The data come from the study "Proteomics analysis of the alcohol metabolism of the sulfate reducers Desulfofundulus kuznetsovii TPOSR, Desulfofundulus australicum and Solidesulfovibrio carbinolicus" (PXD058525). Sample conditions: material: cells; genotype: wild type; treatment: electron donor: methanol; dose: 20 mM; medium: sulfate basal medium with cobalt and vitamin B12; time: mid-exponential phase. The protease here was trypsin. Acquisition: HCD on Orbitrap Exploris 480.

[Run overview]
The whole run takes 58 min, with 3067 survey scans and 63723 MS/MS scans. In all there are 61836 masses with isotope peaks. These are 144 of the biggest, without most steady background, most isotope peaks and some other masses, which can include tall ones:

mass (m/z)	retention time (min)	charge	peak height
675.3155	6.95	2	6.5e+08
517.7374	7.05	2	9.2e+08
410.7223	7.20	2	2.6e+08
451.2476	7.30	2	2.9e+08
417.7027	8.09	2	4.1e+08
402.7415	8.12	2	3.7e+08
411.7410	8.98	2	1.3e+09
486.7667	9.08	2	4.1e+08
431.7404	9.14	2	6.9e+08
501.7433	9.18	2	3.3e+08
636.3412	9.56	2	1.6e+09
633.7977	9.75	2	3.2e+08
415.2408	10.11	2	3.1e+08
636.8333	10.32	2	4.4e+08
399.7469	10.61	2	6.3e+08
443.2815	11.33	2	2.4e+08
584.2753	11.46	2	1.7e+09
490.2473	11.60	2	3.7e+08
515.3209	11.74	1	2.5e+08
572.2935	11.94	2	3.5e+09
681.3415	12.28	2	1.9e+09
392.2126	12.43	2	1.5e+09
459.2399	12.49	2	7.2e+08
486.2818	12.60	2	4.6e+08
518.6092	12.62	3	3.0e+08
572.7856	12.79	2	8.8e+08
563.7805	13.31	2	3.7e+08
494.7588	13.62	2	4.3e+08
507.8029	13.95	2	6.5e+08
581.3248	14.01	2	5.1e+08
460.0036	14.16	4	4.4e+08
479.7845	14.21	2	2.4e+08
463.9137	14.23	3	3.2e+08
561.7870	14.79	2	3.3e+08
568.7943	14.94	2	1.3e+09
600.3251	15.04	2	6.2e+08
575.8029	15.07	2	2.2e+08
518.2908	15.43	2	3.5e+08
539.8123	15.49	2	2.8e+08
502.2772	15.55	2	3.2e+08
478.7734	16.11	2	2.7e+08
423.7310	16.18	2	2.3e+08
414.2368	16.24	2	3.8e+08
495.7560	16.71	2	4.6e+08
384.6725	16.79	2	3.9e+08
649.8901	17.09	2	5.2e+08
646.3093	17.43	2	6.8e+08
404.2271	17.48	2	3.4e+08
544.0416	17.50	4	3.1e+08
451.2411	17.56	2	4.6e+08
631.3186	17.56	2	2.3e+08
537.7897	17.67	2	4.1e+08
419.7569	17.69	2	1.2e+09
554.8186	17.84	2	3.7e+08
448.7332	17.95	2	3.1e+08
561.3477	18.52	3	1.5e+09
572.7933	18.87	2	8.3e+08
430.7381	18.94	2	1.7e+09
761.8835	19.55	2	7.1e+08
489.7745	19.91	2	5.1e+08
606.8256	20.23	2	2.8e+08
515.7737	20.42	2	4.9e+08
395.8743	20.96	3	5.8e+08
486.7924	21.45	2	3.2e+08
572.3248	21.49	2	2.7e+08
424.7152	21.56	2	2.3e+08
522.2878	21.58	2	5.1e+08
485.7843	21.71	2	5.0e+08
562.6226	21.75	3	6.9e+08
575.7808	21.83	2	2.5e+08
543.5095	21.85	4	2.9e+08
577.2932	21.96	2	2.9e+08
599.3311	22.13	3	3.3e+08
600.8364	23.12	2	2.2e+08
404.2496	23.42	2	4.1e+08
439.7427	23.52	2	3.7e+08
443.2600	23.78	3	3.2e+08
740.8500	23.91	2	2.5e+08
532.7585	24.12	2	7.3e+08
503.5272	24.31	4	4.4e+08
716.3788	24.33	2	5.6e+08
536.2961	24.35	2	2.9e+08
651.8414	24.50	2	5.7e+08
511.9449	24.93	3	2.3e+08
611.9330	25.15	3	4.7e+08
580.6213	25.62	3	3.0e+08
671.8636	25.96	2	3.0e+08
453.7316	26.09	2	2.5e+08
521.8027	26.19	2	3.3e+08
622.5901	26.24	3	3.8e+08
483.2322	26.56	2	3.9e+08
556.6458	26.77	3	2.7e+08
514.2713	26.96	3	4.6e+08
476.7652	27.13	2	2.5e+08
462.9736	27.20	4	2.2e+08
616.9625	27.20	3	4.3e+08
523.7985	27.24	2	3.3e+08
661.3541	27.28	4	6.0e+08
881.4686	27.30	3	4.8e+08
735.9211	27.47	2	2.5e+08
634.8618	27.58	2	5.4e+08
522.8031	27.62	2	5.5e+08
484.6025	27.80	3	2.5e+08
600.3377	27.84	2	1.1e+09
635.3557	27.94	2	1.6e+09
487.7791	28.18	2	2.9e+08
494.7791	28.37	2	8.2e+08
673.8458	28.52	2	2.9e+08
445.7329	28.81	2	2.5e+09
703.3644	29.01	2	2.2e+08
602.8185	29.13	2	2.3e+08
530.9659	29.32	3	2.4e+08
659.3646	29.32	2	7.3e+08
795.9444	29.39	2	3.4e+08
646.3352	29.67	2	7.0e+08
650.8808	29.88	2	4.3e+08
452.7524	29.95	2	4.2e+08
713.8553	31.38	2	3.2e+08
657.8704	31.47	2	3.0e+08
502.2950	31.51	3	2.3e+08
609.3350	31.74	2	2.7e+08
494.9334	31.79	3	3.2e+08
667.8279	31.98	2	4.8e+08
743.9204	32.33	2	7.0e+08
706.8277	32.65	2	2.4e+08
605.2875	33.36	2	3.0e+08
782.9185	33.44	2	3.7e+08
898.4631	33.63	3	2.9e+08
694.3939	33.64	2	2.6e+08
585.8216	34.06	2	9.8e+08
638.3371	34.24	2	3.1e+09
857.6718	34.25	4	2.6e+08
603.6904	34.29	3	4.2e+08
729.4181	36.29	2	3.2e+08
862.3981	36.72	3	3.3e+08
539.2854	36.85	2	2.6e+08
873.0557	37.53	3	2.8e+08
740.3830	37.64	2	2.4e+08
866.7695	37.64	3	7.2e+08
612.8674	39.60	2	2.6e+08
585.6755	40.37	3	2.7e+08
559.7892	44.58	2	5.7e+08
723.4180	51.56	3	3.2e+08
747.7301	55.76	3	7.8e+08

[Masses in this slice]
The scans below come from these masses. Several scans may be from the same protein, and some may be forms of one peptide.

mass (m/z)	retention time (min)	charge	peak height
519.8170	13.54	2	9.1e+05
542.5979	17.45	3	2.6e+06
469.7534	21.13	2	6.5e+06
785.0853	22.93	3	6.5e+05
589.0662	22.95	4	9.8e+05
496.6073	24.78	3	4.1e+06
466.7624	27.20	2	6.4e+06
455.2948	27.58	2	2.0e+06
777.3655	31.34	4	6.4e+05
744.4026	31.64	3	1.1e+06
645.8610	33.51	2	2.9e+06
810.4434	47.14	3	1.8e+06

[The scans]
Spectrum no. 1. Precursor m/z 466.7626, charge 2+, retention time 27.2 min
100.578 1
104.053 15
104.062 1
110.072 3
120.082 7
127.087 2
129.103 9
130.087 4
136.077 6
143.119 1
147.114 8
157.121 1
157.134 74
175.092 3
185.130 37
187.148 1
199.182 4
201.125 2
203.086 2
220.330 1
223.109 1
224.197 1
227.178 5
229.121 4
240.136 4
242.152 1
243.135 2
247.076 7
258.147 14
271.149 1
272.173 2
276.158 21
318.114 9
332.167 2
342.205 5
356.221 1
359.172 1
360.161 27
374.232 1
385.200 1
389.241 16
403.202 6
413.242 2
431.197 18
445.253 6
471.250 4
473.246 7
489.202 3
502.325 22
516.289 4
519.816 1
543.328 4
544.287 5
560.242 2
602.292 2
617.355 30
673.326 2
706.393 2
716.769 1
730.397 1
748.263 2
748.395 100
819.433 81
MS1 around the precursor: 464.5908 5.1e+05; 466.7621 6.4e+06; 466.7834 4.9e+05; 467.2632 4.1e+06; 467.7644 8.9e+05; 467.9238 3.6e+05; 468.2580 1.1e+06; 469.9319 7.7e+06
Ion assignments:
m/z 104.05: imm. M
m/z 129.10: y1-H2O
m/z 130.09: y1-NH3
m/z 147.11: y1
m/z 157.13: a2
m/z 175.09: internal AM-CO
m/z 185.13: b2
m/z 199.18: internal LI-CO
m/z 201.13: internal DL-CO
m/z 203.09: internal AM
m/z 227.18: internal LI
m/z 229.12: internal DL
m/z 243.14: internal IE
m/z 247.08: internal MD
m/z 258.15: y2-H2O
m/z 276.16: y2
m/z 318.11: internal AMD
m/z 342.21: internal DLI
m/z 356.22: internal LIE
m/z 360.16: internal MDL
m/z 389.24: y3
m/z 403.20: a4
m/z 431.20: b4
m/z 471.25: internal DLIE
m/z 473.25: internal MDLI
m/z 502.33: y4
m/z 516.29: a5
m/z 544.29: b5
m/z 617.36: y5
m/z 748.40: y6
m/z 819.43: y7
Peptide call: LAMDLIEK (99%)

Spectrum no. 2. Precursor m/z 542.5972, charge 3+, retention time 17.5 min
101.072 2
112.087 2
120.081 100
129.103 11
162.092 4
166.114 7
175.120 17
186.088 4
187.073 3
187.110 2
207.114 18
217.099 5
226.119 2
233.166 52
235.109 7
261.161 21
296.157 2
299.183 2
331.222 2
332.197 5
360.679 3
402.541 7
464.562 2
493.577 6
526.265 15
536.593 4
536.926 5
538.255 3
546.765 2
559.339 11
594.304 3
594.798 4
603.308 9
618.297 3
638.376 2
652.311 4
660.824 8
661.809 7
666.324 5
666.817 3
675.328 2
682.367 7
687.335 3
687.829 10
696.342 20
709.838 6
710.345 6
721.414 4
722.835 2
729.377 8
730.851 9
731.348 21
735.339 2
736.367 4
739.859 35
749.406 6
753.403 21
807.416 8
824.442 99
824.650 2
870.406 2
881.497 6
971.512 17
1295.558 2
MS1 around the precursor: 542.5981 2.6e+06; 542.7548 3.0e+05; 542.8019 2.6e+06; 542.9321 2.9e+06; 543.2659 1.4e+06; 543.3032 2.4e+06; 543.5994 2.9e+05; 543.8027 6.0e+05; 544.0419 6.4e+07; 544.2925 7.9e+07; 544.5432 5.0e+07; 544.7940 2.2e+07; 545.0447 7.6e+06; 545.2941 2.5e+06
Ion assignments:
m/z 112.09: imm. R-NH3
m/z 120.08: imm. F
m/z 166.11: y2^2
m/z 175.12: y1
m/z 187.07: internal AD
m/z 207.11: a2
m/z 217.10: b2-H2O
m/z 235.11: b2
m/z 296.16: y4^2
m/z 331.22: y2
m/z 360.68: y5^2
m/z 464.56: y11^3
m/z 493.58: y12^3
m/z 536.59: precursor-H2O^3
m/z 536.93: precursor-NH3^3
m/z 538.26: y8-NH3^2
m/z 546.77: y8^2
m/z 594.30: y9-H2O^2
m/z 594.80: y9-NH3^2
m/z 603.31: y9^2
m/z 652.31: y10-NH3^2
m/z 660.82: y10^2
m/z 687.34: y11-H2O^2
m/z 687.83: y11-NH3^2
m/z 696.34: y11^2
m/z 730.85: y12-H2O^2
m/z 731.35: y12-NH3^2
m/z 739.86: y12^2
m/z 1295.56: b11
Peptide call: FSADISREEMERR (99%)
Another precursor seems to contribute: LFAARPPAGQG (2+, m/z 542.80): b2 261.16, b3 332.20, y6 526.27, b5 559.34, y7 682.37, y8 753.40, y9 824.44, b9 881.50, y10 971.51

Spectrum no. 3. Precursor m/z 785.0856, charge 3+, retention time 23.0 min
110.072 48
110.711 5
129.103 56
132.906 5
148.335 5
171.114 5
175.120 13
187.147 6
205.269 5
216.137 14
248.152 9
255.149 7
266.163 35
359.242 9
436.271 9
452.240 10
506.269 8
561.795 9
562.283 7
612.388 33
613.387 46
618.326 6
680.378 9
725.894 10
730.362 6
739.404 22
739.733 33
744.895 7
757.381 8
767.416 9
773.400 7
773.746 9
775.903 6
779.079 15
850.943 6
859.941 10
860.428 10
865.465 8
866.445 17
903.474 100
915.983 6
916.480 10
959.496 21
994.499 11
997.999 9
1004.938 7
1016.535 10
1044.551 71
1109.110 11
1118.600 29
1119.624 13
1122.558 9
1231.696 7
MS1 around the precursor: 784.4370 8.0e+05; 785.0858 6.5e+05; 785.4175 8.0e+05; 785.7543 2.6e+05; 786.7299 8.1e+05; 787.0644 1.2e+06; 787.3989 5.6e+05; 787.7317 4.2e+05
Ion assignments:
m/z 110.07: imm. H
m/z 171.11: internal GL
m/z 175.12: y1
m/z 216.14: internal SK
m/z 248.15: b2-H2O
m/z 266.16: b2
m/z 359.24: y3
m/z 436.27: b4
m/z 452.24: y8^2
m/z 506.27: b5-NH3
m/z 618.33: b12^2
m/z 680.38: y12^2
m/z 725.89: b14^2
m/z 739.40: y21^3
m/z 739.73: y21^3 iso1
m/z 744.90: y13^2
m/z 779.08: precursor-H2O^3
m/z 865.47: b9
m/z 866.45: y16^2
m/z 903.47: y8
m/z 915.98: y17^2
m/z 916.48: y17^2 iso1
m/z 959.50: y18^2
m/z 994.50: b10
m/z 998.00: b19^2
m/z 1044.55: y20^2
m/z 1118.60: y10
m/z 1122.56: b11
m/z 1231.70: y11
Peptide call: HKGLSVGADEQISKPQFGDLAR (99%)

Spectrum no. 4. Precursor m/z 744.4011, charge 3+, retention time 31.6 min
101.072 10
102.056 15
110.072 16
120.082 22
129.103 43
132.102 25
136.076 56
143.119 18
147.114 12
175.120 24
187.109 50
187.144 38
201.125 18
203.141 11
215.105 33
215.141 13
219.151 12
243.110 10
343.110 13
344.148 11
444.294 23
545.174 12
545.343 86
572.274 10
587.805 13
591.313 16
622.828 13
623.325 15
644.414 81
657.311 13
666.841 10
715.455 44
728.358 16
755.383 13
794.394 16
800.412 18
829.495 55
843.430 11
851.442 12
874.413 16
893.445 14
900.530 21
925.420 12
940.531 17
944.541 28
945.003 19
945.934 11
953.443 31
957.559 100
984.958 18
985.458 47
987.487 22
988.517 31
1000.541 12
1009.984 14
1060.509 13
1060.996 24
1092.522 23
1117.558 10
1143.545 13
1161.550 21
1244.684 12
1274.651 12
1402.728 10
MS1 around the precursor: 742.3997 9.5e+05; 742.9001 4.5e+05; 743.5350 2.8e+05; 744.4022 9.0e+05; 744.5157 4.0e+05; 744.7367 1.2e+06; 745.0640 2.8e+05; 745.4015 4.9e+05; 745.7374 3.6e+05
Ion assignments:
m/z 101.07: imm. Q
m/z 102.06: imm. E
m/z 110.07: imm. H
m/z 175.12: y1
m/z 187.11: a2
m/z 201.13: internal IS
m/z 215.11: b2
m/z 243.11: internal GAN
m/z 344.15: b3
m/z 444.29: y4
m/z 545.34: y5
m/z 572.27: b11-H2O^2
m/z 644.41: y6
m/z 657.31: b6-H2O
m/z 715.46: y7
m/z 794.39: b16^2
m/z 829.50: y8
m/z 874.41: b8
m/z 900.53: y9
m/z 940.53: y10-NH3
m/z 944.54: y19^2
m/z 957.56: y10
m/z 987.49: b9
m/z 1000.54: y20-NH3^2
m/z 1143.55: b11-H2O
m/z 1161.55: b11
m/z 1244.68: y13
m/z 1274.65: b12
m/z 1402.73: b14
Peptide call: DVEPPHQAISSLGANAVTGLVR (99%)

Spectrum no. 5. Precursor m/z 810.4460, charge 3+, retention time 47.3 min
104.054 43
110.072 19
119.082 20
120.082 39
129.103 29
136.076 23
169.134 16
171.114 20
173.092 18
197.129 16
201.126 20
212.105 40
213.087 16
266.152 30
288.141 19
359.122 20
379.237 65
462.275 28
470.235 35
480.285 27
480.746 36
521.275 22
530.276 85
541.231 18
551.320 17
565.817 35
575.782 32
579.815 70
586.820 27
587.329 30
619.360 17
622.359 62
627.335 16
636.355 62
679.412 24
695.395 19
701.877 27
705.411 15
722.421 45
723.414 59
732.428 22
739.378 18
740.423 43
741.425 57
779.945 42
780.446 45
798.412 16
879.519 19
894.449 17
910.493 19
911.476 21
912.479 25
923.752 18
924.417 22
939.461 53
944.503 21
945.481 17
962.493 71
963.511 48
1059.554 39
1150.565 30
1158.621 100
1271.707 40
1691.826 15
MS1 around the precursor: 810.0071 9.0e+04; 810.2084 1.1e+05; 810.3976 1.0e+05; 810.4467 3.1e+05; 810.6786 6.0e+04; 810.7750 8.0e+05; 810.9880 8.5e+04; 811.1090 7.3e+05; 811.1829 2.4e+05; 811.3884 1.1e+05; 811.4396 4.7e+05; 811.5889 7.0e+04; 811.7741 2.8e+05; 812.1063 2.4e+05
Ion assignments: none made
Peptide call: no confident match

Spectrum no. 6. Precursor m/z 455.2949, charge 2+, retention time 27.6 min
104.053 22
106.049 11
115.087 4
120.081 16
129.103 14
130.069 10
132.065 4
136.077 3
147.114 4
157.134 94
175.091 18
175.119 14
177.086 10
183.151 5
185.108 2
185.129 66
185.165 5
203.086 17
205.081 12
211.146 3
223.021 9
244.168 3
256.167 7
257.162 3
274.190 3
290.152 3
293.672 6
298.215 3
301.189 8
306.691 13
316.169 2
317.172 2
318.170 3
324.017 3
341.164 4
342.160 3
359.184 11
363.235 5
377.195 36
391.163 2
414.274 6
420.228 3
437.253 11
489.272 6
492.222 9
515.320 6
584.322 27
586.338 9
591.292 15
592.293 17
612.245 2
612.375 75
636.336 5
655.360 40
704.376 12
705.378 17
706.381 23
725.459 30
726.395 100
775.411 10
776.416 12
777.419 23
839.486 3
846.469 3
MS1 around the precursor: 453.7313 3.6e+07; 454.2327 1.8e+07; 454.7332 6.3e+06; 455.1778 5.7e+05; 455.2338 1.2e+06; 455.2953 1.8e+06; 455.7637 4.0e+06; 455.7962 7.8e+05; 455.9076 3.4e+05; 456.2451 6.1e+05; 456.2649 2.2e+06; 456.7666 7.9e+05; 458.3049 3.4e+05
Ion assignments:
m/z 129.10: y1-H2O
m/z 147.11: y1
m/z 157.13: a2
m/z 185.13: b2
m/z 244.17: y2
m/z 298.22: b3
m/z 301.19: y3
m/z 306.69: y6^2
m/z 363.24: y7^2
m/z 414.27: y4
m/z 515.32: y5
m/z 612.38: y6
m/z 725.46: y7
Peptide call: ALLPTLGPK (99%)
Another precursor seems to contribute: ALAAFYVR (2+, m/z 455.76): y1 175.12, b3 256.17, y2 274.19, y3 437.25, y4 584.32, y5 655.36, y6 726.40, y7 839.49

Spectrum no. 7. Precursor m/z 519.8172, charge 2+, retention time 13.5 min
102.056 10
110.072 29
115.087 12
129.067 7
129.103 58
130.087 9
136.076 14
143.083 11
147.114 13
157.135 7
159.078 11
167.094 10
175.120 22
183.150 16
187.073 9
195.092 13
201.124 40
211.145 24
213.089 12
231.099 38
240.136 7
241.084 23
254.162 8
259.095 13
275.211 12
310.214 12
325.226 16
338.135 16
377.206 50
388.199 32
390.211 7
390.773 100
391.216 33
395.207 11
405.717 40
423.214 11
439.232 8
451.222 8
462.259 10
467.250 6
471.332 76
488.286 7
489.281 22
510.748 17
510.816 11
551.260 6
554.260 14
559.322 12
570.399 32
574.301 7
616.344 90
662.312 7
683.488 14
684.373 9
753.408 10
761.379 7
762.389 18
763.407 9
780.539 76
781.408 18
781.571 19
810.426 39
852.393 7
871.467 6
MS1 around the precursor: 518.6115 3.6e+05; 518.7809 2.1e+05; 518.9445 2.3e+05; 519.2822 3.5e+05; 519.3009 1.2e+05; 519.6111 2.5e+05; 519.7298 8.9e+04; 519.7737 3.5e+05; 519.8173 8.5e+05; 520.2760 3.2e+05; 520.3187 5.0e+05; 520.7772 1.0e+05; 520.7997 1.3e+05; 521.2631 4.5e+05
Ion assignments:
m/z 102.06: a1
m/z 129.10: y1-H2O
m/z 130.09: y1-NH3
m/z 147.11: y1
m/z 231.10: a2
m/z 241.08: b2-H2O
m/z 259.10: b2
m/z 275.21: y2
m/z 310.21: internal PLV
m/z 325.23: internal PVK
m/z 338.14: b3-H2O
m/z 390.77: y7^2
m/z 451.22: b4-H2O
m/z 471.33: y4
m/z 510.82: precursor-H2O^2
m/z 570.40: y5
m/z 683.49: y6
m/z 780.54: y7
Peptide call: EEPLVPVKK (99%)

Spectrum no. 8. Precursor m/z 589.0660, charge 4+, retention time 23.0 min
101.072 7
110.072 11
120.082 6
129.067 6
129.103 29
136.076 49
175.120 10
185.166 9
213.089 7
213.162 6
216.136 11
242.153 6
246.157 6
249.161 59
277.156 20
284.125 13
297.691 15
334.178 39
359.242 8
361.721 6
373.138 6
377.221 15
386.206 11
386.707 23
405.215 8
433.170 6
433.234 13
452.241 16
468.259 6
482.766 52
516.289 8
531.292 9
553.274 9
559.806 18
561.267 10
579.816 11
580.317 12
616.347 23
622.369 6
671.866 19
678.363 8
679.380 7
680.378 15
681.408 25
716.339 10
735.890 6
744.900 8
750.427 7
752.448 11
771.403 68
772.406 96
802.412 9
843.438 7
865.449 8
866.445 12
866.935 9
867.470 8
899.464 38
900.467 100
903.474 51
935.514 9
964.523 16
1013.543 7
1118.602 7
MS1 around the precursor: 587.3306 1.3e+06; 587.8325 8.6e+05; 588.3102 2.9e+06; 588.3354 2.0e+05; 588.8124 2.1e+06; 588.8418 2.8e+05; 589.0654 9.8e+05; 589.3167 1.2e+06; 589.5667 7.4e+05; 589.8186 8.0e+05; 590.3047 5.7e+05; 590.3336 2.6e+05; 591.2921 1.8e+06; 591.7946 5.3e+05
Same neutral mass as scan 3, in a different charge state and at about the same time. Shared peaks include that scan's y1, y3, y8, y8^2, y10, y12^2, y13^2 and y16^2.
Ion assignments:
m/z 101.07: imm. Q
m/z 110.07: imm. H
m/z 120.08: imm. F
m/z 175.12: y1
m/z 246.16: y2
m/z 359.24: y3
m/z 373.14: internal DEQ
m/z 433.23: b9^2
m/z 452.24: y8^2
m/z 516.29: y9^2
m/z 531.29: y5
m/z 553.27: b11-NH3^2
m/z 559.81: y10^2
m/z 616.35: y11^2
m/z 622.37: b6
m/z 671.87: y12-NH3^2
m/z 678.36: y6
m/z 680.38: y12^2
m/z 735.89: y13-H2O^2
m/z 744.90: y13^2
m/z 750.43: b8
m/z 802.41: y14^2
m/z 865.45: b9
m/z 866.45: y16^2
m/z 903.47: y8
m/z 1118.60: y10
Peptide call: HKGLSVGADEQISKPQFGDLAR (99%)
Another precursor seems to contribute: YLGAPLGEEAR (2+, m/z 588.31): b2 277.16, b3 334.18, b4 405.22, y5 561.27, y7 771.40, y9 899.46

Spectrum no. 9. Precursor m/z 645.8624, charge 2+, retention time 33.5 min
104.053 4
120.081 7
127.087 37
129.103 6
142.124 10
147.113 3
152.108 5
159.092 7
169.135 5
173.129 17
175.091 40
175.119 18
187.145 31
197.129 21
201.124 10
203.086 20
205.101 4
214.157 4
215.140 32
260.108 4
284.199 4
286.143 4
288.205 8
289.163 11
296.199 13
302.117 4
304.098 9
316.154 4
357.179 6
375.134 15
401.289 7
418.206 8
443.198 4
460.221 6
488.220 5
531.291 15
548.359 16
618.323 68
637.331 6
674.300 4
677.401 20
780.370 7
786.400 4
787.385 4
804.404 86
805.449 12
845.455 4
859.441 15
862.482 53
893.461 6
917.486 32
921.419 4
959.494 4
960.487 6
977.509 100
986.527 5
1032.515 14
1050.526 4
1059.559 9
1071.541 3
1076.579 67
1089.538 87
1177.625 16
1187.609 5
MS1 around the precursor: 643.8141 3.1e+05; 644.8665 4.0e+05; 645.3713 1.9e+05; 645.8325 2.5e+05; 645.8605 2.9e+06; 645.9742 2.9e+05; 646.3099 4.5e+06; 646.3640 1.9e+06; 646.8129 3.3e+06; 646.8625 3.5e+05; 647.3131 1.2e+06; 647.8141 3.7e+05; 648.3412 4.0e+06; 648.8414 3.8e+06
Ion assignments:
m/z 120.08: imm. F
m/z 173.13: internal TV-CO
m/z 175.12: y1
m/z 187.15: a2
m/z 197.13: b2-H2O
m/z 201.12: internal TV
m/z 215.14: b2
m/z 288.21: y2
m/z 296.20: b3-H2O
m/z 316.15: internal TVD
m/z 401.29: y3
m/z 548.36: y4
m/z 677.40: y5
m/z 845.46: y7-NH3
m/z 862.48: y7
m/z 959.49: y8-H2O
m/z 960.49: y8-NH3
m/z 977.51: y8
m/z 1059.56: y9-NH3
m/z 1076.58: y9
m/z 1177.63: y10
Peptide call: LTVDGQEFLLR (99%)

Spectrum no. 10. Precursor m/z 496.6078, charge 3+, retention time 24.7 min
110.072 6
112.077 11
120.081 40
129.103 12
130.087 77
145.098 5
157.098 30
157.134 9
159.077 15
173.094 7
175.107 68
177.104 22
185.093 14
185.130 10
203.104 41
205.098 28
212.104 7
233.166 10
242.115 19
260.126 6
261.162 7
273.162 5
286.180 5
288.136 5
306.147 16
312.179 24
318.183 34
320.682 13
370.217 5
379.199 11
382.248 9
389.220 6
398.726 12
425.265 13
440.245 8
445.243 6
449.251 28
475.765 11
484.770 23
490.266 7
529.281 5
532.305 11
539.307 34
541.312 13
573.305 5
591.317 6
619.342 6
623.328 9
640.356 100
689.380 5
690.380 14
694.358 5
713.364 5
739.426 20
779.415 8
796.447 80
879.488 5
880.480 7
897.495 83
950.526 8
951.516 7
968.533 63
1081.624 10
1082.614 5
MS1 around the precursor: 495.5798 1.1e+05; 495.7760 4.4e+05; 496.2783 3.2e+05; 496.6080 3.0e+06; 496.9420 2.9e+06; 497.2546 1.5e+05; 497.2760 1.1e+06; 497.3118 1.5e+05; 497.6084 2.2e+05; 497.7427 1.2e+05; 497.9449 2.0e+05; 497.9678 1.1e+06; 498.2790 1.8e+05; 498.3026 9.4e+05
Ion assignments:
m/z 110.07: imm. H
m/z 120.08: imm. F
m/z 129.10: internal GV-CO
m/z 145.10: internal AT-CO
m/z 157.10: internal GV
m/z 157.13: internal LA-CO
m/z 159.08: internal TG
m/z 173.09: internal AT
m/z 175.11: a2
m/z 177.10: internal GF-CO
m/z 185.09: b2-H2O
m/z 185.13: internal LA
m/z 203.10: b2
m/z 205.10: internal GF
m/z 233.17: internal FL-CO
m/z 242.12: b3-H2O
m/z 260.13: b3
m/z 261.16: internal FL
m/z 286.18: internal LAT
m/z 288.14: internal TGF-H2O
m/z 306.15: internal TGF
m/z 312.18: y2
m/z 318.18: internal GFL
m/z 320.68: y5^2
m/z 370.22: y6^2
m/z 389.22: internal GFLA
m/z 398.73: y7^2
m/z 425.27: y3
m/z 440.25: y8-H2O^2
m/z 449.25: y8^2
m/z 475.77: y9-H2O^2
m/z 484.77: y9^2
m/z 532.31: y10-H2O^2
m/z 539.31: y4
m/z 541.31: y10^2
m/z 573.31: b6-H2O
m/z 591.32: b6
m/z 623.33: y5-NH3
m/z 640.36: y5
m/z 739.43: y6
m/z 779.42: y7-NH3
m/z 796.45: y7
m/z 879.49: y8-H2O
m/z 897.50: y8
m/z 950.53: y9-H2O
m/z 968.53: y9
m/z 1081.62: y10
Peptide call: TTGFLATGVTNIHR (99%)

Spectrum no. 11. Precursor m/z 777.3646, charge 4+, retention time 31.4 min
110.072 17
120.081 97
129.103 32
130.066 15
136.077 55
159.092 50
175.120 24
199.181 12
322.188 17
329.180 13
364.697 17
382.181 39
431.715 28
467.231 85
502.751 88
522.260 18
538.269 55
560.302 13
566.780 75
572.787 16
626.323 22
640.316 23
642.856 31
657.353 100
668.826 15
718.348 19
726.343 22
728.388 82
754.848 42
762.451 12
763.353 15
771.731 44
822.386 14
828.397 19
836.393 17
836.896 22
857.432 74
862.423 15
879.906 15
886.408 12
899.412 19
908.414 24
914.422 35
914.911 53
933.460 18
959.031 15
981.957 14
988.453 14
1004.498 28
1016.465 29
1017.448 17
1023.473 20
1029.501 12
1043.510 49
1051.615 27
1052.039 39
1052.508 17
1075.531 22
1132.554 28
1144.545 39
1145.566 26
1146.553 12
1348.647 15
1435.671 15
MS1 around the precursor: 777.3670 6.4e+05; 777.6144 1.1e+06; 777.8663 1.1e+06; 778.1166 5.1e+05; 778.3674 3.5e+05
Ion assignments:
m/z 110.07: imm. H
m/z 120.08: imm. F
m/z 136.08: imm. Y
m/z 159.09: imm. W
m/z 175.12: y1
m/z 322.19: y2
m/z 329.18: y5^2
m/z 364.70: y6^2
m/z 382.18: b7^2
m/z 431.72: b8^2
m/z 467.23: b9^2
m/z 502.75: b10^2
m/z 522.26: y8^2
m/z 538.27: b11^2
m/z 560.30: y4
m/z 566.78: b12^2
m/z 572.79: y9^2
m/z 640.32: b13^2
m/z 657.35: y5
m/z 668.83: b14^2
m/z 718.35: y12^2
m/z 726.34: b15^2
m/z 728.39: y6
m/z 754.85: b16^2
m/z 763.35: b7
m/z 828.40: y14^2
m/z 836.39: b17^2
m/z 836.90: b17^2 iso1
m/z 857.43: y7
m/z 862.42: b8
m/z 879.91: b18^2
m/z 899.41: b19-H2O^2
m/z 908.41: b19^2
m/z 914.42: y16^2
m/z 933.46: b9
m/z 981.96: b20^2
m/z 1004.50: b10
m/z 1016.47: y18^2
m/z 1023.47: b21-H2O^2
m/z 1043.51: y8
m/z 1075.53: b11
m/z 1132.55: b12
m/z 1144.55: y9
m/z 1348.65: y11
m/z 1435.67: y12
Peptide call: AGEHRPDVAAAGFGDGYSGFTWEAPTHFR (99%)

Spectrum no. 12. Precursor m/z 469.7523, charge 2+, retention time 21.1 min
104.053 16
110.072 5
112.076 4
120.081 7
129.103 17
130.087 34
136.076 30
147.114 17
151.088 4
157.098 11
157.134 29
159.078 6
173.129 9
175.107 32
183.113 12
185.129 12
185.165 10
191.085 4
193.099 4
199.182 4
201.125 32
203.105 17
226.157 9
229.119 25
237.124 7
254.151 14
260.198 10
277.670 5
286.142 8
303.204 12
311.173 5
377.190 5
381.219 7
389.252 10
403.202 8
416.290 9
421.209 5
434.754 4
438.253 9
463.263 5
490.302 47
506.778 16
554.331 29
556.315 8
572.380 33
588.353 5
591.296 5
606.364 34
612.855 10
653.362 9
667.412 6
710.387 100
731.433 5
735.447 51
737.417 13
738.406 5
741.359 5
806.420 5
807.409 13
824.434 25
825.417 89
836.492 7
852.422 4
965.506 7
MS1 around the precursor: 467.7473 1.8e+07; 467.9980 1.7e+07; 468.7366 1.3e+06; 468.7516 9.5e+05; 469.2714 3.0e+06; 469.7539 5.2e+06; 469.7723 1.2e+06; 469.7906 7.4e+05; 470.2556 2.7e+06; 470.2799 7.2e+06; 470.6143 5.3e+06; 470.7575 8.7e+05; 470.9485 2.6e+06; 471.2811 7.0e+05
Ion assignments:
m/z 136.08: imm. Y
m/z 201.13: a2
m/z 229.12: b2
m/z 286.14: b3
m/z 389.25: y3
m/z 490.30: y4
m/z 653.36: y5
m/z 710.39: y6
m/z 807.41: y7-H2O
m/z 825.42: y7
Peptide call: LDGYTLTR (99%)

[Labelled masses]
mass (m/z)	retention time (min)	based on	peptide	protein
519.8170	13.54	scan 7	EEPLVPVKK	Methionyl-tRNA formyltransferase (A0A4P6HMS3)
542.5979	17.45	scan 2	FSADISREEMERR	Methionyl-tRNA formyltransferase (A0A4P6HMS3)
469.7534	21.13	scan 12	LDGYTLTR	Chemotaxis protein CheV (A0A4P6HFS1)
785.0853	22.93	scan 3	HKGLSVGADEQISKPQFGDLAR	Chemotaxis protein CheV (A0A4P6HFS1)
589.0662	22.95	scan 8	HKGLSVGADEQISKPQFGDLAR	Chemotaxis protein CheV (A0A4P6HFS1)
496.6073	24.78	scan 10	TTGFLATGVTNIHR	Chemotaxis protein CheV (A0A4P6HFS1)
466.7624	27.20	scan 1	LAMDLIEK	Chemotaxis protein CheV (A0A4P6HFS1)
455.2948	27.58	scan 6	ALLPTLGPK	Methionyl-tRNA formyltransferase (A0A4P6HMS3)
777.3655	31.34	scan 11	AGEHRPDVAAAGFGDGYSGFTWEAPTHFR	Methionyl-tRNA formyltransferase (A0A4P6HMS3)
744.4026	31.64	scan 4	DVEPPHQAISSLGANAVTGLVR	Chemotaxis protein CheV (A0A4P6HFS1)
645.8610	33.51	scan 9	LTVDGQEFLLR	Methionyl-tRNA formyltransferase (A0A4P6HMS3)
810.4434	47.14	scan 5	unknown	-

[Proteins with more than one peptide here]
- Scans 1, 3, 4, 8, 10 and 12: 5 peptides of Chemotaxis protein CheV (C3Y92_01070, A0A4P6HFS1, Solidesulfovibrio carbinolicus). These scans cover residues 101-114, 119-140, 235-242 and 268-297 of its 303 residues.
- Scans 2, 6, 7, 9 and 11: 5 peptides of Methionyl-tRNA formyltransferase (C3Y92_14440, A0A4P6HMS3, Solidesulfovibrio carbinolicus). These scans cover residues 43-51, 157-165, 184-196 and 255-294 of its 327 residues.